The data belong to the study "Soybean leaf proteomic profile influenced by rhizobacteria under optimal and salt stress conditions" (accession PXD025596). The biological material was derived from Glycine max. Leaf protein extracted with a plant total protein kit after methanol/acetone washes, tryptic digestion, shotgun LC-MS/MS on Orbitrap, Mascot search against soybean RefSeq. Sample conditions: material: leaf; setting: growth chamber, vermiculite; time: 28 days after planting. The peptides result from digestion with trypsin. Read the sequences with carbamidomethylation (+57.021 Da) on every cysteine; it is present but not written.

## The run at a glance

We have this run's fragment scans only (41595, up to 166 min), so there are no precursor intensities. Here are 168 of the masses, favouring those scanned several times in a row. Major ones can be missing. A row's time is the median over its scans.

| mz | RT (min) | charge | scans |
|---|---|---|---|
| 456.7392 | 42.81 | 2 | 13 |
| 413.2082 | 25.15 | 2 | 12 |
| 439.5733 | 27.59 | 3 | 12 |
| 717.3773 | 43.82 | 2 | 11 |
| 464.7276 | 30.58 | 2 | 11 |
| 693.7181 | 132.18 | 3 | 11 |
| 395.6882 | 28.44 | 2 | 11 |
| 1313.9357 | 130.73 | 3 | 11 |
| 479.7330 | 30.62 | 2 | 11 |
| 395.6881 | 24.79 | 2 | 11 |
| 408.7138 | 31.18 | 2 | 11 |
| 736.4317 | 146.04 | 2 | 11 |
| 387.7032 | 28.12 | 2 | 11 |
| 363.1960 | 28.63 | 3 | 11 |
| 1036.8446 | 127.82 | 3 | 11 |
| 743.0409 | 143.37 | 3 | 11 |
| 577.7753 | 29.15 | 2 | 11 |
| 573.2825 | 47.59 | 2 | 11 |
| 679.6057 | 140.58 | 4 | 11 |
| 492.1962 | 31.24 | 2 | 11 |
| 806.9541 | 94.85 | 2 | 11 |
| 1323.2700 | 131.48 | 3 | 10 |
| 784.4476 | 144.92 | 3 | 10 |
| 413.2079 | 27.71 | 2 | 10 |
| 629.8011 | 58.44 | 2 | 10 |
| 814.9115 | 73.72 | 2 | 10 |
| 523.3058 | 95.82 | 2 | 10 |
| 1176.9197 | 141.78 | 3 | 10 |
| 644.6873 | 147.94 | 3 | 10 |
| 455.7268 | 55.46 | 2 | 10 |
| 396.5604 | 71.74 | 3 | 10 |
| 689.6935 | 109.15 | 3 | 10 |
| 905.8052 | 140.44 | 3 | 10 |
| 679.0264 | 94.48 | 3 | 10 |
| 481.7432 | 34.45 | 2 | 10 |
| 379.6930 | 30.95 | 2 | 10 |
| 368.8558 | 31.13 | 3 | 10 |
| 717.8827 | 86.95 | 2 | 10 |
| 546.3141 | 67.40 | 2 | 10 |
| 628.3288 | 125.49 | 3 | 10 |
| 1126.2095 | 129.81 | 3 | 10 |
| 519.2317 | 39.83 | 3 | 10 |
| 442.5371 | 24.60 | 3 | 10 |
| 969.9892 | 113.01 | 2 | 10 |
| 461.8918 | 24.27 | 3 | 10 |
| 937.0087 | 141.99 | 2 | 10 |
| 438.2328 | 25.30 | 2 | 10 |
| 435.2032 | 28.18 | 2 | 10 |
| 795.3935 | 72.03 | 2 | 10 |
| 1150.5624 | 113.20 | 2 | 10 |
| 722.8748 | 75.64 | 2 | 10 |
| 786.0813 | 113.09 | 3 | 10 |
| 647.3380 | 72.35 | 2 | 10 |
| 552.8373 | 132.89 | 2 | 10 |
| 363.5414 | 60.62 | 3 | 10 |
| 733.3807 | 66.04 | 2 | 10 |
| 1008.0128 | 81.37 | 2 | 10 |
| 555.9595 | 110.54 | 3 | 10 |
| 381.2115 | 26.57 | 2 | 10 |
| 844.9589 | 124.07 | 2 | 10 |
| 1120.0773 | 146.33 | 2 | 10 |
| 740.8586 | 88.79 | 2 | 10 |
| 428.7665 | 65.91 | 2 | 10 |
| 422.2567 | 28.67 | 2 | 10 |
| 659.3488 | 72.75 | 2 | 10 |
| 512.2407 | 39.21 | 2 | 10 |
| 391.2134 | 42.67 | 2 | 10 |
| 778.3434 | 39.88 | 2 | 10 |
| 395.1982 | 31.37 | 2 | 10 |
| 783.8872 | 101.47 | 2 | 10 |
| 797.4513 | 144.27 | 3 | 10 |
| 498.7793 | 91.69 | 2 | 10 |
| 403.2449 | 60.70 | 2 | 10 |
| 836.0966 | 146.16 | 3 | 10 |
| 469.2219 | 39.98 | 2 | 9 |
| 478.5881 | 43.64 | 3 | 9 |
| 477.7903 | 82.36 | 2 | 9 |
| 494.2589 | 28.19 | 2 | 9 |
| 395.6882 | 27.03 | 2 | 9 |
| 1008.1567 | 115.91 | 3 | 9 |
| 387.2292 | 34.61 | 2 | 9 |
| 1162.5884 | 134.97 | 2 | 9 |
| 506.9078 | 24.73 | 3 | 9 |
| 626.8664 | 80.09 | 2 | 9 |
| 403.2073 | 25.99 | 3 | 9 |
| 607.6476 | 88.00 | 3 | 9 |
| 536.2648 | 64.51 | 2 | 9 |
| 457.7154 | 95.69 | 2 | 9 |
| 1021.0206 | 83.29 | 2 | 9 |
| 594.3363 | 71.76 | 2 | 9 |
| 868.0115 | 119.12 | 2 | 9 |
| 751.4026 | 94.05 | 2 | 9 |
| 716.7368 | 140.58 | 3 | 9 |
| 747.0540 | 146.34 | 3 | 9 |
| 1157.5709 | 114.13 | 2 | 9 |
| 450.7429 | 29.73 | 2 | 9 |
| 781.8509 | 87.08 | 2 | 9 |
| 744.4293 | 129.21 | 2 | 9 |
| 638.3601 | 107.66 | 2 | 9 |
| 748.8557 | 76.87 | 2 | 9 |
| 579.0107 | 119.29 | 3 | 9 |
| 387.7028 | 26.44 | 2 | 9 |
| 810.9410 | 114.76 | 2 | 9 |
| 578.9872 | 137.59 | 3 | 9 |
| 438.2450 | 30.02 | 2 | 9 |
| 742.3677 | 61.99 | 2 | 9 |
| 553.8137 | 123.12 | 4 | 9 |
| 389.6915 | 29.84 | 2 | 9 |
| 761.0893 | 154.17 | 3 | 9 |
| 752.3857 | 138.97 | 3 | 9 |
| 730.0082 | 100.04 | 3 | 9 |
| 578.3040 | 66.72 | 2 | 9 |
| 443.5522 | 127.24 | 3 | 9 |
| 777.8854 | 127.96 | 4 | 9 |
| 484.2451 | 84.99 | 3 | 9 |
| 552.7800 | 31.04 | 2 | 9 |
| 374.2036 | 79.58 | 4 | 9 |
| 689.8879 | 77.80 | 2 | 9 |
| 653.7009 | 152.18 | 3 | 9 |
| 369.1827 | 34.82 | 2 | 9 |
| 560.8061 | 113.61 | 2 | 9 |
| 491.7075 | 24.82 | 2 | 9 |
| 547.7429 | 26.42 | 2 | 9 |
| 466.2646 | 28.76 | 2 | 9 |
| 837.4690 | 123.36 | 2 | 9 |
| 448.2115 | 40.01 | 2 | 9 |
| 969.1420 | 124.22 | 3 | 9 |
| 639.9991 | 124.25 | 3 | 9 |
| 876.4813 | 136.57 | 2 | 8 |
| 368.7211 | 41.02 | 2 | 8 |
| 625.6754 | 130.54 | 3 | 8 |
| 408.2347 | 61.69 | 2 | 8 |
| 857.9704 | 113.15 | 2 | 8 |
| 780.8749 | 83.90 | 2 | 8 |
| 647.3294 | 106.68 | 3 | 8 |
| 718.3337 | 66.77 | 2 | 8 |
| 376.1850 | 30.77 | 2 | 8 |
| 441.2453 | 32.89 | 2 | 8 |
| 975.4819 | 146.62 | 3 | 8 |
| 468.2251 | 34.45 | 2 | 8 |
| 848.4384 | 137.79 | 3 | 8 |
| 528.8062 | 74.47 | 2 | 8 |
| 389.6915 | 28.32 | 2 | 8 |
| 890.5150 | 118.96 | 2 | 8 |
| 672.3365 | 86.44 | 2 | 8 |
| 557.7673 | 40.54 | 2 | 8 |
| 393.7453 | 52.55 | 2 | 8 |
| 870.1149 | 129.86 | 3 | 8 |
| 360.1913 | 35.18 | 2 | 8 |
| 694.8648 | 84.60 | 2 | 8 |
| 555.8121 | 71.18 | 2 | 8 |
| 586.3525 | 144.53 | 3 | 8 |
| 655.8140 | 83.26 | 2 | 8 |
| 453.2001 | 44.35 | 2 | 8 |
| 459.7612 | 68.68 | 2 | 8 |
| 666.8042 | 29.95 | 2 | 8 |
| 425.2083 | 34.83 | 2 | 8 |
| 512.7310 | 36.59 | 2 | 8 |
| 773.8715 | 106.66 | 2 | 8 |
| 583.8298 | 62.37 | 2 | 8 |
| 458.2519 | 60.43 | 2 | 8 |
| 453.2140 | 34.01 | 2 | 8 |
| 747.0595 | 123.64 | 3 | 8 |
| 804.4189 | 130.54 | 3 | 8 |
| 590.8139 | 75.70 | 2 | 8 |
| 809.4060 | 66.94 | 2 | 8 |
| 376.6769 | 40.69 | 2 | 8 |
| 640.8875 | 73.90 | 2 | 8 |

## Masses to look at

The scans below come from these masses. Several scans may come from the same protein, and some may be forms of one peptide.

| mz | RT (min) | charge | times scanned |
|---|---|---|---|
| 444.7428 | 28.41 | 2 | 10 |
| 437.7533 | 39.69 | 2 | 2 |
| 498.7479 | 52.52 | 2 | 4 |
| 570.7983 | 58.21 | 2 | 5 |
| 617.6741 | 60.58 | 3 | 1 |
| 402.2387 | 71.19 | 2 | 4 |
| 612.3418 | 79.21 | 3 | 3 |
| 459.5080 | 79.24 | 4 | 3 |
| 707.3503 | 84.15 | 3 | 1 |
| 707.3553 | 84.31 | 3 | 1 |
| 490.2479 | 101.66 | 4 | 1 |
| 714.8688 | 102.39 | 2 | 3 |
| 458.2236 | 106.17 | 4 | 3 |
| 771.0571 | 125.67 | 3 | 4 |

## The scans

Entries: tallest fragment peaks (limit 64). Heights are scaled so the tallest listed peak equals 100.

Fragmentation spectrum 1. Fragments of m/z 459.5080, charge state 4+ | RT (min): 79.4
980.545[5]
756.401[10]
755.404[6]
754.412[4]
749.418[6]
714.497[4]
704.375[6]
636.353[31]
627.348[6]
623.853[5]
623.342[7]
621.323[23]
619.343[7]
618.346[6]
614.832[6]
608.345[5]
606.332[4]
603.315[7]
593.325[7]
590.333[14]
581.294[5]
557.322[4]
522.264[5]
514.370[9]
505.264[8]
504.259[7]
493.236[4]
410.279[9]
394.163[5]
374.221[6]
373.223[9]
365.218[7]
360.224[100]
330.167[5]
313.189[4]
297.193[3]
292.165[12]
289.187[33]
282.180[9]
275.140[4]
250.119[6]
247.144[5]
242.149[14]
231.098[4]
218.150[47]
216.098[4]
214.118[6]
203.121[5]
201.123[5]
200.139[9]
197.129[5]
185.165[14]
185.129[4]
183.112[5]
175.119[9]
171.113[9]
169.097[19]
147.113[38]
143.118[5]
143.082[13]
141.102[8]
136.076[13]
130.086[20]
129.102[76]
Fragment annotation: {"y1 +K": 147.113, "y2 +A": 218.150, "y3 +A": 289.187, "y4 +A": 360.224, "y6 +MV": 590.333, "y7 +N": 704.375, "b2 +KY": 292.165, "b5 +TEV": 621.323, "b6 +K": 749.418, "b11++": 623.342, "y1-H2O": 129.102, "y1-NH3": 130.086, "y2-H2O": 200.139, "y2-NH3": 201.123, "b2-NH3": 275.140, "b5-H2O": 603.315, "b10-H2O++": 557.322, "b11-NH3++": 614.832, "a3": 365.218, "a5": 593.325, "int(PA-CO)": 141.102, "int(AA)": 143.082, "int(VA-CO)": 143.118, "int(PA)": 169.097, "int(VA)": 171.113, "int(AL)": 185.129, "int(AAA)": 214.118, "int(TN)": 216.098, "int(TE)": 231.098, "int(VAA)": 242.149, "int(PAL)": 282.180, "int(KPA)": 297.193, "int(VAAA)": 313.189, "int(TEV)": 330.167, "int(YTE)": 394.163, "int(KPAL)": 410.279, "immonium Y": 136.076}
Sequence: KYTEVKPALTNMVAAAK (prob. 99%)
From: 5-methyltetrahydropteroyltriglutamate--homocysteine S-methyltransferase (LOC547643, Q71EW8)

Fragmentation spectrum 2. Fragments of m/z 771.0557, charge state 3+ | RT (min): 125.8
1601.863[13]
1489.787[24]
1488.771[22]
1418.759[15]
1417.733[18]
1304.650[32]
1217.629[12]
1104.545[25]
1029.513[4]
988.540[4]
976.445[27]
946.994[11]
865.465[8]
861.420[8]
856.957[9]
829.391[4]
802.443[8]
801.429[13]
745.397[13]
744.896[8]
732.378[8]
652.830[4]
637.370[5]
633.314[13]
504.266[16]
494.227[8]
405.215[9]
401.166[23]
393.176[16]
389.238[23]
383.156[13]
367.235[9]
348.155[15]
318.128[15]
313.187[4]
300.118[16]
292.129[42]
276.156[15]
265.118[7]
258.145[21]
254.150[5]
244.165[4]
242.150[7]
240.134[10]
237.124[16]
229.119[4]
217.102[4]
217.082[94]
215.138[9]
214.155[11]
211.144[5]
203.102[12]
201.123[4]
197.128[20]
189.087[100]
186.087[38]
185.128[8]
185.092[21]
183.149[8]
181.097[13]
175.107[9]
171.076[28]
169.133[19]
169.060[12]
Fragment annotation: {"y2 +EK": 276.156, "y3 +L": 389.238, "y4 +D": 504.266, "y5 +E": 633.314, "y6 +V": 732.378, "y7 +E": 861.420, "y8 +D": 976.445, "y9 +K": 1104.545, "y10 +I": 1217.629, "y11 +S": 1304.650, "y11++": 652.830, "y12 +L": 1417.733, "y13 +A": 1488.771, "y13++": 744.896, "y14 +I": 1601.863, "y14++": 801.429, "y15++ +Q": 865.465, "y16++ +Y": 946.994, "b2 +SE": 217.082, "b3 +T": 318.128, "y2-H2O": 258.145, "y15-NH3++": 856.957, "b3-H2O": 300.118, "b4-H2O": 401.166, "a2": 189.087, "int(TT-CO)": 175.107, "int(TT-H2O)": 185.092, "int(IA)": 185.128, "int(LS)": 201.123, "int(TT)": 203.102, "int(QI-CO)": 214.155, "int(EV)": 229.119, "int(TY-CO)": 237.124, "int(QI)": 242.150, "int(TY)": 265.118, "int(YQ)": 292.129, "int(QIA)": 313.187, "int(TYQ)": 393.176, "int(YQI)": 405.215, "int(TTYQ)": 494.227, "y13++ isotope": 745.397, "y13 isotope": 1489.787}
Sequence: SETTYQIALSIKDEVEDLEK (prob. 99%)
From: 5-methyltetrahydropteroyltriglutamate--homocysteine S-methyltransferase (LOC547643, Q71EW8)

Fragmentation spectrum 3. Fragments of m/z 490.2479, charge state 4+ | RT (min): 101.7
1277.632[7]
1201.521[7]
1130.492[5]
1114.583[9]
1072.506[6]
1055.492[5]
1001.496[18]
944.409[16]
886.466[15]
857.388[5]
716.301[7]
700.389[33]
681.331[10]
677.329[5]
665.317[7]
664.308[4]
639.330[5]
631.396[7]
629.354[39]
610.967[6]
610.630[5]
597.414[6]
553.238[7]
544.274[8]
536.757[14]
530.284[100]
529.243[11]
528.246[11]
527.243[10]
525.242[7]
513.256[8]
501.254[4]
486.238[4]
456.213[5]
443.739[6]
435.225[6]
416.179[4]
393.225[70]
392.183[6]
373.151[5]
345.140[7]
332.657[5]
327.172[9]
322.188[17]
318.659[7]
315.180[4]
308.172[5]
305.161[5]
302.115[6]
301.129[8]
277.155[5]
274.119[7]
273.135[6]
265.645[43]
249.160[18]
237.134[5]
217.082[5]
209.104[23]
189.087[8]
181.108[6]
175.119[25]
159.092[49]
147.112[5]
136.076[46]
Fragment annotation: {"y1 +R": 175.119, "y2 +F": 322.188, "y3 +A": 393.225, "y4 +H": 530.284, "y4++": 265.645, "y5 +V": 629.354, "y5++": 315.180, "y6 +A": 700.389, "y7 +W": 886.466, "y7++": 443.739, "y8 +D": 1001.496, "y8++": 501.254, "y9 +L": 1114.583, "y10 +Y": 1277.632, "y10++": 639.330, "y15+++": 610.630, "b5": 544.274, "b6 +H": 681.331, "b9 +YLD": 1072.506, "b9++": 536.757, "b11++ +WA": 665.317, "y2-NH3": 305.161, "y4-NH3": 513.256, "y7-NH3++": 435.225, "b4-NH3": 456.213, "b5-NH3": 527.243, "b6-NH3": 664.308, "b6-NH3++": 332.657, "b9-NH3++": 528.246, "int(AH-CO)": 181.108, "int(SE-CO)": 189.087, "int(AH)": 209.104, "int(SE)": 217.082, "int(VH)": 237.134, "int(YL-CO)": 249.160, "int(HY-CO)": 273.135, "int(DW-CO)": 274.119, "int(YL)": 277.155, "int(HY)": 301.129, "int(DW)": 302.115, "int(AVH)": 308.172, "int(SEQ)": 345.140, "int(DWA)": 373.151, "int(YLD)": 392.183, "int(SEQA)": 416.179, "int(LDWA)": 486.238, "int(HYLD)": 529.243, "immonium Y": 136.076, "immonium W": 159.092, "y15+++ isotope": 610.967}
Sequence: KSEQAHYLDWAVHAFR (prob. 99%)
From: 5-methyltetrahydropteroyltriglutamate--homocysteine S-methyltransferase (LOC547643, Q71EW8)

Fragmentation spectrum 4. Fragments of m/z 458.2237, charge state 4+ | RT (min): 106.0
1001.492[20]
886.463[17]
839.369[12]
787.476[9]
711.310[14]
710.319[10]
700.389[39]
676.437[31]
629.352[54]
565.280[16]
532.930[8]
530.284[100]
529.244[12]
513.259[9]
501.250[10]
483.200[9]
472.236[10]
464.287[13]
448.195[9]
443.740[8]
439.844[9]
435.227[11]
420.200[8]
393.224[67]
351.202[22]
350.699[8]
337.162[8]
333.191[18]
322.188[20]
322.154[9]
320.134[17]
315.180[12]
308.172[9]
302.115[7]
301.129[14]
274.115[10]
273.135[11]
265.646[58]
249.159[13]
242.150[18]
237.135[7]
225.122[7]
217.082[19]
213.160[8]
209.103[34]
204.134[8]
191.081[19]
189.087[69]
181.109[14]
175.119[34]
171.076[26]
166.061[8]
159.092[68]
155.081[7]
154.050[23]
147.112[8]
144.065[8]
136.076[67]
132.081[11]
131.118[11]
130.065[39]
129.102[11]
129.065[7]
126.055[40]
Compared with scan 3, the neutral mass is about 128.10 Da lighter. Shared peaks include scan 3's y4++, y5, y5++, y6, y7, y7++, y8 and y8++.
Fragment annotation: {"y1 +R": 175.119, "y2 +F": 322.188, "y3 +A": 393.224, "y4 +H": 530.284, "y4++": 265.646, "y5 +V": 629.352, "y5++": 315.180, "y6 +A": 700.389, "y6++": 350.699, "y7 +W": 886.463, "y7++": 443.740, "y8 +D": 1001.492, "y8++": 501.250, "y11+++ +HYL": 472.236, "b2 +SE": 217.082, "y4-NH3": 513.259, "y7-NH3++": 435.227, "b12-H2O++": 710.319, "a2": 189.087, "int(AH-CO)": 181.109, "int(AH)": 209.103, "int(VH)": 237.135, "int(HY-CO)": 273.135, "int(HY)": 301.129, "int(DW)": 302.115, "int(AVH)": 308.172, "int(QAH)": 337.162, "int(HYLD)": 529.244, "immonium Y": 136.076, "immonium W": 159.092}
Sequence: SEQAHYLDWAVHAFR (prob. 99%)
From: 5-methyltetrahydropteroyltriglutamate--homocysteine S-methyltransferase (LOC547643, Q71EW8)

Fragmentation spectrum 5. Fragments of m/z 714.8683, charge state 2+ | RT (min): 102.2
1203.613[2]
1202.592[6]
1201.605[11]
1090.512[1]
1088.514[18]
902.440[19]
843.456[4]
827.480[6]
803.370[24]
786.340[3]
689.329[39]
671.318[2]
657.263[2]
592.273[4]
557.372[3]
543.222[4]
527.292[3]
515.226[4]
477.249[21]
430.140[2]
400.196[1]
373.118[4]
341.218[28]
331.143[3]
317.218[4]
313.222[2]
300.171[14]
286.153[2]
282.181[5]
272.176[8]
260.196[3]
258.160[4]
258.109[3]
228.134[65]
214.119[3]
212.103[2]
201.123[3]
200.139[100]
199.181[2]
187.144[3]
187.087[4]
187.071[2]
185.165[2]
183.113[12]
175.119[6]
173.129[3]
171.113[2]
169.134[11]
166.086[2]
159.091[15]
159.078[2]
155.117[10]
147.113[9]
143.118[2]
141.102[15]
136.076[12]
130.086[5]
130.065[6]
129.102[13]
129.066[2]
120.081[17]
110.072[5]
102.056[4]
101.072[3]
Fragment annotation: {"y1 +K": 147.113, "y2 +L": 260.196, "y3 +G": 317.218, "y4 +C": 477.249, "y5 +D": 592.273, "y6 +P": 689.329, "y7 +N": 803.370, "y8 +V": 902.440, "y9 +W": 1088.514, "y10 +L": 1201.605, "b2 +NI": 228.134, "b3 +L": 341.218, "b4 +W": 527.292, "y1-H2O": 129.102, "y1-NH3": 130.086, "y6-H2O": 671.318, "y7-NH3": 786.340, "a2": 200.139, "a3": 313.222, "int(GL-CO)": 143.118, "int(GL)": 171.113, "int(NP)": 212.103, "int(VN)": 214.119, "int(WV-CO)": 258.160, "int(LW-CO)": 272.176, "int(WV)": 286.153, "int(LW)": 300.171, "int(CGL)": 331.143, "int(PDC)": 373.118, "int(WVN)": 400.196, "int(PDCG)": 430.140, "int(PDCGL)": 543.222, "immonium W": 159.091}
Sequence: NILWVNPDCGLK (prob. 99%)
From: 5-methyltetrahydropteroyltriglutamate--homocysteine S-methyltransferase (LOC547643, Q71EW8)

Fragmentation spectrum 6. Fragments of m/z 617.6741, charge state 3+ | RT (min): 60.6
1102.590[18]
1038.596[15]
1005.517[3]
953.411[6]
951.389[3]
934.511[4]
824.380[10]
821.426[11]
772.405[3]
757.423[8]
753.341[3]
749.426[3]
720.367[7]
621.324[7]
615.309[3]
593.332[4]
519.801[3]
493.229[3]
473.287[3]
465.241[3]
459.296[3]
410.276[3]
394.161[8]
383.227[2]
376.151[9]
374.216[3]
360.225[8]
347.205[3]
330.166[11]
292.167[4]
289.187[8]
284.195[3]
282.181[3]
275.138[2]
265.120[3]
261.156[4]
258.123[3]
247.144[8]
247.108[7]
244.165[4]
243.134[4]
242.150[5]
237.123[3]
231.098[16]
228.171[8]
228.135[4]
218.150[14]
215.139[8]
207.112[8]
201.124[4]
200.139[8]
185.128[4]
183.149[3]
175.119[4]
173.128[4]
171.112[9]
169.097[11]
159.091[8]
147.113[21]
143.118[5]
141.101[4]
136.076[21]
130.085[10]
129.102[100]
Against scan 1, the neutral mass is about 16.00 Da heavier. The peaks in common include scan 1's b2, b5, b6, y1, y2, y3 and y4. Moved by the same mass: scan 1's y7 to 720.367.
Fragment annotation: {"y1 +K": 147.113, "y2 +A": 218.150, "y3 +A": 289.187, "y4 +A": 360.225, "y5 +V": 459.296, "y7 +NM(ox)": 720.367, "y8 +T": 821.426, "y9 +L": 934.511, "y11 +PA": 1102.590, "b2 +KY": 292.167, "b5 +TEV": 621.324, "b6 +K": 749.426, "y1-H2O": 129.102, "y1-NH3": 130.085, "y2-H2O": 200.139, "y2-NH3": 201.124, "y8-CH4SO": 757.423, "y11-CH4SO": 1038.596, "b2-NH3": 275.138, "a5": 593.332, "int(VAA)": 242.150, "int(PAL)": 282.181, "int(TEV)": 330.166, "int(YTE-H2O)": 376.151, "int(PALT)": 383.227, "int(YTE)": 394.161, "int(KPAL)": 410.276, "int(YTEV)": 493.229, "immonium Y": 136.076}
Sequence: KYTEVKPALTNM(ox)VAAAK (prob. 99%)
From: 5-methyltetrahydropteroyltriglutamate--homocysteine S-methyltransferase (LOC547643, Q71EW8)

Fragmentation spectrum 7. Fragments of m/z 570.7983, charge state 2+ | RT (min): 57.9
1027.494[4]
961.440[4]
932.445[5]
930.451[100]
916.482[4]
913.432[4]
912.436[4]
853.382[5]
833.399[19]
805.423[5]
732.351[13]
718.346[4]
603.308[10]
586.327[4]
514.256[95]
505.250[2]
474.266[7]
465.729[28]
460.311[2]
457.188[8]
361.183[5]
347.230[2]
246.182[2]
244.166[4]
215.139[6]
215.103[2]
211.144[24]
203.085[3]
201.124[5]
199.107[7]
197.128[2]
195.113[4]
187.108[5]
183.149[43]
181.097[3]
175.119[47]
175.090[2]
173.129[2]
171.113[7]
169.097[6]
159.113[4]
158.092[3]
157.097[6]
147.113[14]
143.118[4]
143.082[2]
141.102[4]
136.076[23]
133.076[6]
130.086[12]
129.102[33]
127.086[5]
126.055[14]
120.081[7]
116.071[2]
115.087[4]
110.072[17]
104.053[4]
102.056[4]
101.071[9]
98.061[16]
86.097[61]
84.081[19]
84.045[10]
Fragment annotation: {"y1 +R": 175.119, "y3 +AD": 361.183, "y4 +I": 474.266, "y5 +E": 603.308, "y6 +E": 732.351, "y7 +T": 833.399, "y8 +P": 930.451, "y8++": 465.729, "y9++ +P": 514.256, "b2 +IP": 211.144, "y1-NH3": 158.092, "y8-H2O": 912.436, "y8-NH3": 913.432, "y9-H2O++": 505.250, "a2": 183.149, "int(PT-CO)": 171.113, "int(PT-H2O)": 181.097, "int(PP)": 195.113, "int(PT)": 199.107, "immonium E-H2O": 84.045, "immonium L/I": 86.097, "immonium E": 102.056}
Sequence: IPPTEEIADR (prob. 99%)
From: 5-methyltetrahydropteroyltriglutamate--homocysteine S-methyltransferase (LOC547643, Q71EW8)

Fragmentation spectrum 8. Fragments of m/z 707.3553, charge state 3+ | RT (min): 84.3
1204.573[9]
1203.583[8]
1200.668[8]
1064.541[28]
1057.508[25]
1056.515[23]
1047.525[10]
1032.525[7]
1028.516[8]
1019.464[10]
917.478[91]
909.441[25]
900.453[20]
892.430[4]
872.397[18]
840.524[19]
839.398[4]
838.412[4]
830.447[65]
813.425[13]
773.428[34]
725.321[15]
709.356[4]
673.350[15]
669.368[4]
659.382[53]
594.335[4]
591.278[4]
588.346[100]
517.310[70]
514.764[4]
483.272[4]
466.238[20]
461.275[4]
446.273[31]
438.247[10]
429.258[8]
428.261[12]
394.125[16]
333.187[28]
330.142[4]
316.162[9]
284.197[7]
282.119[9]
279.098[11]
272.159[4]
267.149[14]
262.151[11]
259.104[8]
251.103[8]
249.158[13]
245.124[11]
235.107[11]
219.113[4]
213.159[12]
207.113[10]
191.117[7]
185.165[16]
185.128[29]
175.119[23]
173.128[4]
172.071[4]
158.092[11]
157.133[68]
Fragment annotation: {"y1 +R": 175.119, "y2 +S": 262.151, "y3 +A": 333.187, "y4 +L": 446.273, "y5 +A": 517.310, "y6 +A": 588.346, "y7 +A": 659.382, "y8 +N": 773.428, "y9 +G": 830.447, "y10 +S": 917.478, "y11 +F": 1064.541, "b2 +AL": 185.128, "b3 +S": 272.159, "b5 +GH": 466.238, "b6 +K": 594.335, "b7 +D": 709.356, "b8 +E": 838.412, "b9 +A": 909.441, "b10 +F": 1056.515, "b11 +F": 1203.583, "y1-NH3": 158.092, "y2-NH3": 245.124, "y3-NH3": 316.162, "y4-H2O": 428.261, "y9-NH3": 813.425, "y10-NH3": 900.453, "y11-NH3": 1047.525, "a2": 157.133, "a5": 438.247, "a10": 1028.516, "int(GN)": 172.071, "int(AF-CO)": 191.117, "int(FS-CO)": 207.113, "int(AF)": 219.113, "int(FS)": 235.107, "int(SGN)": 259.104, "int(SGH)": 282.119, "int(SGNA)": 330.142}
Sequence: ALSGHKDEAFFSGNAAALASR (prob. 99%)
From: 5-methyltetrahydropteroyltriglutamate--homocysteine S-methyltransferase (LOC547643, Q71EW8)

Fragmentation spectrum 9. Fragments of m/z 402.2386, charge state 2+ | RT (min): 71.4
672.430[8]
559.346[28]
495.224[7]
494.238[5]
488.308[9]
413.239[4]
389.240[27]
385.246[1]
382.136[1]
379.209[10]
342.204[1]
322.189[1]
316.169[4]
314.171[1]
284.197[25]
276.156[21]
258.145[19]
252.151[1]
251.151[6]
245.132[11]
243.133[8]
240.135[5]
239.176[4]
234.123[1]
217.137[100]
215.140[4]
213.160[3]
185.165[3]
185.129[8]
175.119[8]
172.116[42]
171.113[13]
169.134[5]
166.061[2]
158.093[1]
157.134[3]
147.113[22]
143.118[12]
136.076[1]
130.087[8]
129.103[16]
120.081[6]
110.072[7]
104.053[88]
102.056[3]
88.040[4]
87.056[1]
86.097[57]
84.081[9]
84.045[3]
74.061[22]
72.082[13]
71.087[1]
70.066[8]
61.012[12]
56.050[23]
Fragment annotation: {"y1 +K": 147.113, "y2 +E": 276.156, "y3 +L": 389.240, "y4 +V": 488.308, "y5 +A": 559.346, "y6 +L": 672.430, "b2 +ML": 245.132, "b3 +A": 316.169, "y1-H2O": 129.103, "y1-NH3": 130.087, "y2-H2O": 258.145, "a2": 217.137, "int(AV-CO)": 143.118, "int(LA-CO)": 157.134, "int(AV)": 171.113, "int(LA)": 185.129, "int(VL-CO)": 185.165, "int(VL)": 213.160, "int(LE-CO)": 215.140, "int(LE)": 243.133, "int(LAV)": 284.197, "int(VLE)": 342.204, "int(AVLE)": 413.239, "immonium V": 72.082, "immonium E-H2O": 84.045, "immonium K-NH3": 84.081, "immonium L/I": 86.097, "immonium E": 102.056, "immonium M": 104.053}
Sequence: MLAVLEK (prob. 99%)
From: 5-methyltetrahydropteroyltriglutamate--homocysteine S-methyltransferase (LOC547643, Q71EW8)

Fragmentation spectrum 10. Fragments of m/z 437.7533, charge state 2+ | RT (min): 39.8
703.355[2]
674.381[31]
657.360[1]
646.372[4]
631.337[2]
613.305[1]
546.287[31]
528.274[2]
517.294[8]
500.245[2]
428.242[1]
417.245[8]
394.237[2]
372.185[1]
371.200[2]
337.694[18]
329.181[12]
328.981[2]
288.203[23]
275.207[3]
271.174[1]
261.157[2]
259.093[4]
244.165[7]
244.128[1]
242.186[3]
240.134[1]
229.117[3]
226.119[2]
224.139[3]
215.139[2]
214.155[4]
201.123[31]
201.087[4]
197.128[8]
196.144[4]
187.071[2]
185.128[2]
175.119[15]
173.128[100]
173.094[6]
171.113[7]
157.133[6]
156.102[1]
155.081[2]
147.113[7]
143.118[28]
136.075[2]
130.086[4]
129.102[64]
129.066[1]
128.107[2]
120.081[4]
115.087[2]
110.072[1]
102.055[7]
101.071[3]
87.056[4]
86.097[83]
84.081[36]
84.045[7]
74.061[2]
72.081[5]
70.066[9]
Fragment annotation: {"y1 +R": 175.119, "y2 +I": 288.203, "y3 +E": 417.245, "y4 +E": 546.287, "y5 +K": 674.381, "y5++": 337.694, "y6++ +I": 394.237, "b2 +SI": 201.123, "y2-NH3": 271.174, "y4-H2O": 528.274, "y5-NH3": 657.360, "y5-NH3++": 329.181, "a2": 173.128, "int(IK)": 242.186, "int(EE)": 259.093, "immonium E-H2O": 84.045, "immonium K-NH3": 84.081, "immonium L/I": 86.097, "immonium E": 102.055}
Sequence: SIKEEIR (prob. 98%)
From: 5-methyltetrahydropteroyltriglutamate--homocysteine S-methyltransferase (LOC547643, Q71EW8)

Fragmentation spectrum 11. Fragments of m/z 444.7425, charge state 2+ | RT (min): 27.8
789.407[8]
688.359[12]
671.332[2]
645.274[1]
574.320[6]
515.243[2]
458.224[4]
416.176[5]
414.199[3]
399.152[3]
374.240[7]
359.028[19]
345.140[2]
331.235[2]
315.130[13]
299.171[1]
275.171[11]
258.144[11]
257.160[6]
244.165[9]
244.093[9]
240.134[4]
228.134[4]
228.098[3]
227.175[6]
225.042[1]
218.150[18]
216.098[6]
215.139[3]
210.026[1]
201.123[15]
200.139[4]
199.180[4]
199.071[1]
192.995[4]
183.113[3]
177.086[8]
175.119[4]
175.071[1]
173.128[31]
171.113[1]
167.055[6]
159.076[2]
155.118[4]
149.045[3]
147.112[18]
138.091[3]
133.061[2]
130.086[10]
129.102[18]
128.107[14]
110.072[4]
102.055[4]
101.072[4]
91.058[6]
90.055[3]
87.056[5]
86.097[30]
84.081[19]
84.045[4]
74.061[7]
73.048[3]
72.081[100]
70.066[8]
Fragment annotation: {"y1 +K": 147.112, "y2 +Q": 275.171, "y3 +V": 374.240, "y5 +EA": 574.320, "y6 +N": 688.359, "y7 +T": 789.407, "b2 +VT": 201.123, "b5 +NEA": 515.243, "y1-H2O": 129.102, "y1-NH3": 130.086, "y2-H2O": 257.160, "y2-NH3": 258.144, "y6-NH3": 671.332, "b2-H2O": 183.113, "a2": 173.128, "int(AV)": 171.113, "int(VQ-CO)": 200.139, "int(TN)": 216.098, "int(VQ)": 228.134, "int(NE)": 244.093, "int(AVQ)": 299.171, "int(NEA)": 315.130, "int(TNE)": 345.140, "int(NEAV)": 414.199, "int(TNEA)": 416.176, "immonium V": 72.081, "immonium T": 74.061, "immonium E-H2O": 84.045, "immonium K-NH3": 84.081, "immonium N": 87.056, "immonium Q": 101.072, "immonium E": 102.055}
Sequence: VTNEAVQK (prob. 99%)
From: 5-methyltetrahydropteroyltriglutamate--homocysteine S-methyltransferase (LOC547643, Q71EW8)

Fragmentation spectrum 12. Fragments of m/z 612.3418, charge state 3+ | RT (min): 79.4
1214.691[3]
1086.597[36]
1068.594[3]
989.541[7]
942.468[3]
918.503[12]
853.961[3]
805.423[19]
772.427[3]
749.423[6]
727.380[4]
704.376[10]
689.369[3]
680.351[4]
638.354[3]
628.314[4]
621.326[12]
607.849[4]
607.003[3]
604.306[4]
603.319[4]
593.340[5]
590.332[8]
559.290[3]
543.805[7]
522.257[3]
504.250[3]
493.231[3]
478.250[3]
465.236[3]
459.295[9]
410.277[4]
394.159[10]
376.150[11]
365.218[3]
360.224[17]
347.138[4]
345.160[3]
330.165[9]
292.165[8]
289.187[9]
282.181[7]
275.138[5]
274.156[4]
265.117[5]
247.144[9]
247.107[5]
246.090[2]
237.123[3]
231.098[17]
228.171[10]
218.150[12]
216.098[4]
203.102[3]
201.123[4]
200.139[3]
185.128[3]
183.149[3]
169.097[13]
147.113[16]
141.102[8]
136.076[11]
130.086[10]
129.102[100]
The same neutral mass as scan 1, in a different charge state and at about the same time. Recurring here: that scan's b5, b6, y1, y2, y3, y4, y6 and y7.
Fragment annotation: {"y1 +K": 147.113, "y2 +A": 218.150, "y3 +A": 289.187, "y4 +A": 360.224, "y5 +V": 459.295, "y6 +M": 590.332, "y7 +N": 704.376, "y8 +T": 805.423, "y9 +L": 918.503, "y10 +A": 989.541, "y11 +P": 1086.597, "y11++": 543.805, "y12 +K": 1214.691, "y12++": 607.849, "y15++ +TEV": 772.427, "y16++ +Y": 853.961, "b2 +KY": 292.165, "b4 +TE": 522.257, "b5 +V": 621.326, "b6 +K": 749.423, "y1-H2O": 129.102, "y1-NH3": 130.086, "y2-H2O": 200.139, "y2-NH3": 201.123, "y11-H2O": 1068.594, "b2-H2O": 274.156, "b2-NH3": 275.138, "b4-H2O": 504.250, "b5-H2O": 603.319, "b12-NH3++": 680.351, "a3": 365.218, "int(PA-CO)": 141.102, "int(PA)": 169.097, "int(AL)": 185.128, "int(TE-CO)": 203.102, "int(TN)": 216.098, "int(VK)": 228.171, "int(TE)": 231.098, "int(YT-CO)": 237.123, "int(NM)": 246.090, "int(YT-H2O)": 247.107, "int(YT)": 265.117, "int(PAL)": 282.181, "int(TEV)": 330.165, "int(NMV)": 345.160, "int(TNM)": 347.138, "int(YTE-H2O)": 376.150, "int(YTE)": 394.159, "int(KPAL)": 410.277, "int(YTEV)": 493.231, "int(PALTNM)": 628.314, "immonium Y": 136.076}
Sequence: KYTEVKPALTNMVAAAK (prob. 99%)
From: 5-methyltetrahydropteroyltriglutamate--homocysteine S-methyltransferase (LOC547643, Q71EW8)

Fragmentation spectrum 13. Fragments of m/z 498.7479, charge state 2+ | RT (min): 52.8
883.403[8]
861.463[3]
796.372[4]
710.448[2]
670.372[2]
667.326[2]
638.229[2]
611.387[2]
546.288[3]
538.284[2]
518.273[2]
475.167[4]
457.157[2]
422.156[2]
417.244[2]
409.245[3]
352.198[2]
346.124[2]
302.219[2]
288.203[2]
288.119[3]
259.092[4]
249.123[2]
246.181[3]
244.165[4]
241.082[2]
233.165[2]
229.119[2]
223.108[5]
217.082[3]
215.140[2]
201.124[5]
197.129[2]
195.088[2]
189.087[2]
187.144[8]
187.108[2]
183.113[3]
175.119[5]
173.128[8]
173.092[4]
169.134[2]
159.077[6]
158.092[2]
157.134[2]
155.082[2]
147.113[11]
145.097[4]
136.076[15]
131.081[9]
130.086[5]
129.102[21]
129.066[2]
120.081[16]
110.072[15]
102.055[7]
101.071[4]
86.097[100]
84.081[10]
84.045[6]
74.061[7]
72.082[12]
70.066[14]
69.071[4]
Fragment annotation: {"y1 +K": 147.113, "y2 +V": 246.181, "y3 +Y": 409.245, "y4 +E": 538.284, "y5 +E": 667.326, "y6 +E": 796.372, "y7 +S": 883.403, "b2 +IS": 201.124, "y1-H2O": 129.102, "y1-NH3": 130.086, "b2-H2O": 183.113, "a2": 173.128, "int(SE-CO)": 189.087, "int(SE)": 217.082, "int(EE-H2O)": 241.082, "int(EE)": 259.092, "int(SEE)": 346.124, "int(EEY)": 422.156, "int(SEEE)": 475.167, "immonium V": 72.082, "immonium E-H2O": 84.045, "immonium K-NH3": 84.081, "immonium L/I": 86.097, "immonium E": 102.055, "immonium Y": 136.076}
Sequence: ISEEEYVK (prob. 99%)
From: 5-methyltetrahydropteroyltriglutamate--homocysteine S-methyltransferase (LOC547643, Q71EW8)

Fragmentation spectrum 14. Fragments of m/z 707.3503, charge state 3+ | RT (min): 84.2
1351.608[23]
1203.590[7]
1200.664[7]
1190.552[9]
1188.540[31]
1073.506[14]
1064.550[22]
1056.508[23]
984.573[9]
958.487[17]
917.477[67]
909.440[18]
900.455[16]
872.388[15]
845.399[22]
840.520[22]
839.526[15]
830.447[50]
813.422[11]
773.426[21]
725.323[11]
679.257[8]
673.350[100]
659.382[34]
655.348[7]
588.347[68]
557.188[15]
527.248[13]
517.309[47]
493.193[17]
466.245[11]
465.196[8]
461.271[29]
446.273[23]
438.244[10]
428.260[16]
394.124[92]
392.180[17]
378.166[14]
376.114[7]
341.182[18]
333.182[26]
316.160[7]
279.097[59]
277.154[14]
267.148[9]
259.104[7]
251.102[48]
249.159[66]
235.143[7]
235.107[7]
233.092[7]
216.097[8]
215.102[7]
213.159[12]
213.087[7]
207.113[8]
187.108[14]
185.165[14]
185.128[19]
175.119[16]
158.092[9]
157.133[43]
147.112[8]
Same precursor as scan 8 and at about the same time. The peaks in common include scan 8's y4, y5, y6, y7, y8, y9, y10 and y11.
Fragment annotation: {"y1 +R": 175.119, "y4 +LAS": 446.273, "y5 +A": 517.309, "y6 +A": 588.347, "y7 +A": 659.382, "y8 +N": 773.426, "y9 +G": 830.447, "y10 +S": 917.477, "y11 +F": 1064.550, "b2 +AL": 185.128, "b5 +SGH": 466.245, "b9": 909.440, "b10 +F": 1056.508, "y1-NH3": 158.092, "y3-NH3": 316.160, "y4-H2O": 428.260, "y9-NH3": 813.422, "y10-NH3": 900.455, "a2": 157.133, "a5": 438.244, "int(SGN)": 259.104}
Sequence: ALSGHKDEAFFSGNAAALASR (prob. 90%)
From: 5-methyltetrahydropteroyltriglutamate--homocysteine S-methyltransferase (LOC547643, Q71EW8)

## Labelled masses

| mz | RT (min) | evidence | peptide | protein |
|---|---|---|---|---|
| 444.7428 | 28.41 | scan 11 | VTNEAVQK | 5-methyltetrahydropteroyltriglutamate--homocysteine S-methyltransferase (Q71EW8) |
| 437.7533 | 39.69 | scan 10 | SIKEEIR | 5-methyltetrahydropteroyltriglutamate--homocysteine S-methyltransferase (Q71EW8) |
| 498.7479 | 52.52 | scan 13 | ISEEEYVK | 5-methyltetrahydropteroyltriglutamate--homocysteine S-methyltransferase (Q71EW8) |
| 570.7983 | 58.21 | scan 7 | IPPTEEIADR | 5-methyltetrahydropteroyltriglutamate--homocysteine S-methyltransferase (Q71EW8) |
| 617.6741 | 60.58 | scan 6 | KYTEVKPALTNM(ox)VAAAK | 5-methyltetrahydropteroyltriglutamate--homocysteine S-methyltransferase (Q71EW8) |
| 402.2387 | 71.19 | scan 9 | MLAVLEK | 5-methyltetrahydropteroyltriglutamate--homocysteine S-methyltransferase (Q71EW8) |
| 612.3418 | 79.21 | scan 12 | KYTEVKPALTNMVAAAK | 5-methyltetrahydropteroyltriglutamate--homocysteine S-methyltransferase (Q71EW8) |
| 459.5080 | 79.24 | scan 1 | KYTEVKPALTNMVAAAK | 5-methyltetrahydropteroyltriglutamate--homocysteine S-methyltransferase (Q71EW8) |
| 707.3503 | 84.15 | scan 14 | ALSGHKDEAFFSGNAAALASR | 5-methyltetrahydropteroyltriglutamate--homocysteine S-methyltransferase (Q71EW8) |
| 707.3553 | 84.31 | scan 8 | ALSGHKDEAFFSGNAAALASR | 5-methyltetrahydropteroyltriglutamate--homocysteine S-methyltransferase (Q71EW8) |
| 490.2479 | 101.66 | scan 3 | KSEQAHYLDWAVHAFR | 5-methyltetrahydropteroyltriglutamate--homocysteine S-methyltransferase (Q71EW8) |
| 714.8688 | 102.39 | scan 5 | NILWVNPDCGLK | 5-methyltetrahydropteroyltriglutamate--homocysteine S-methyltransferase (Q71EW8) |
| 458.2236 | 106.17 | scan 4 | SEQAHYLDWAVHAFR | 5-methyltetrahydropteroyltriglutamate--homocysteine S-methyltransferase (Q71EW8) |
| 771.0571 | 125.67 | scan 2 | SETTYQIALSIKDEVEDLEK | 5-methyltetrahydropteroyltriglutamate--homocysteine S-methyltransferase (Q71EW8) |

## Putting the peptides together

- Scans 1, 2, 3, 4, 5, 6, 7, 8, 9, 10, 11, 12, 13 and 14: 11 peptides of 5-methyltetrahydropteroyltriglutamate--homocysteine S-methyltransferase (LOC547643, Q71EW8). These scans cover residues 367-387, 393-400, 458-472, 577-596, 617-632, 705-714, 718-736 and 739-755 of its 763 residues.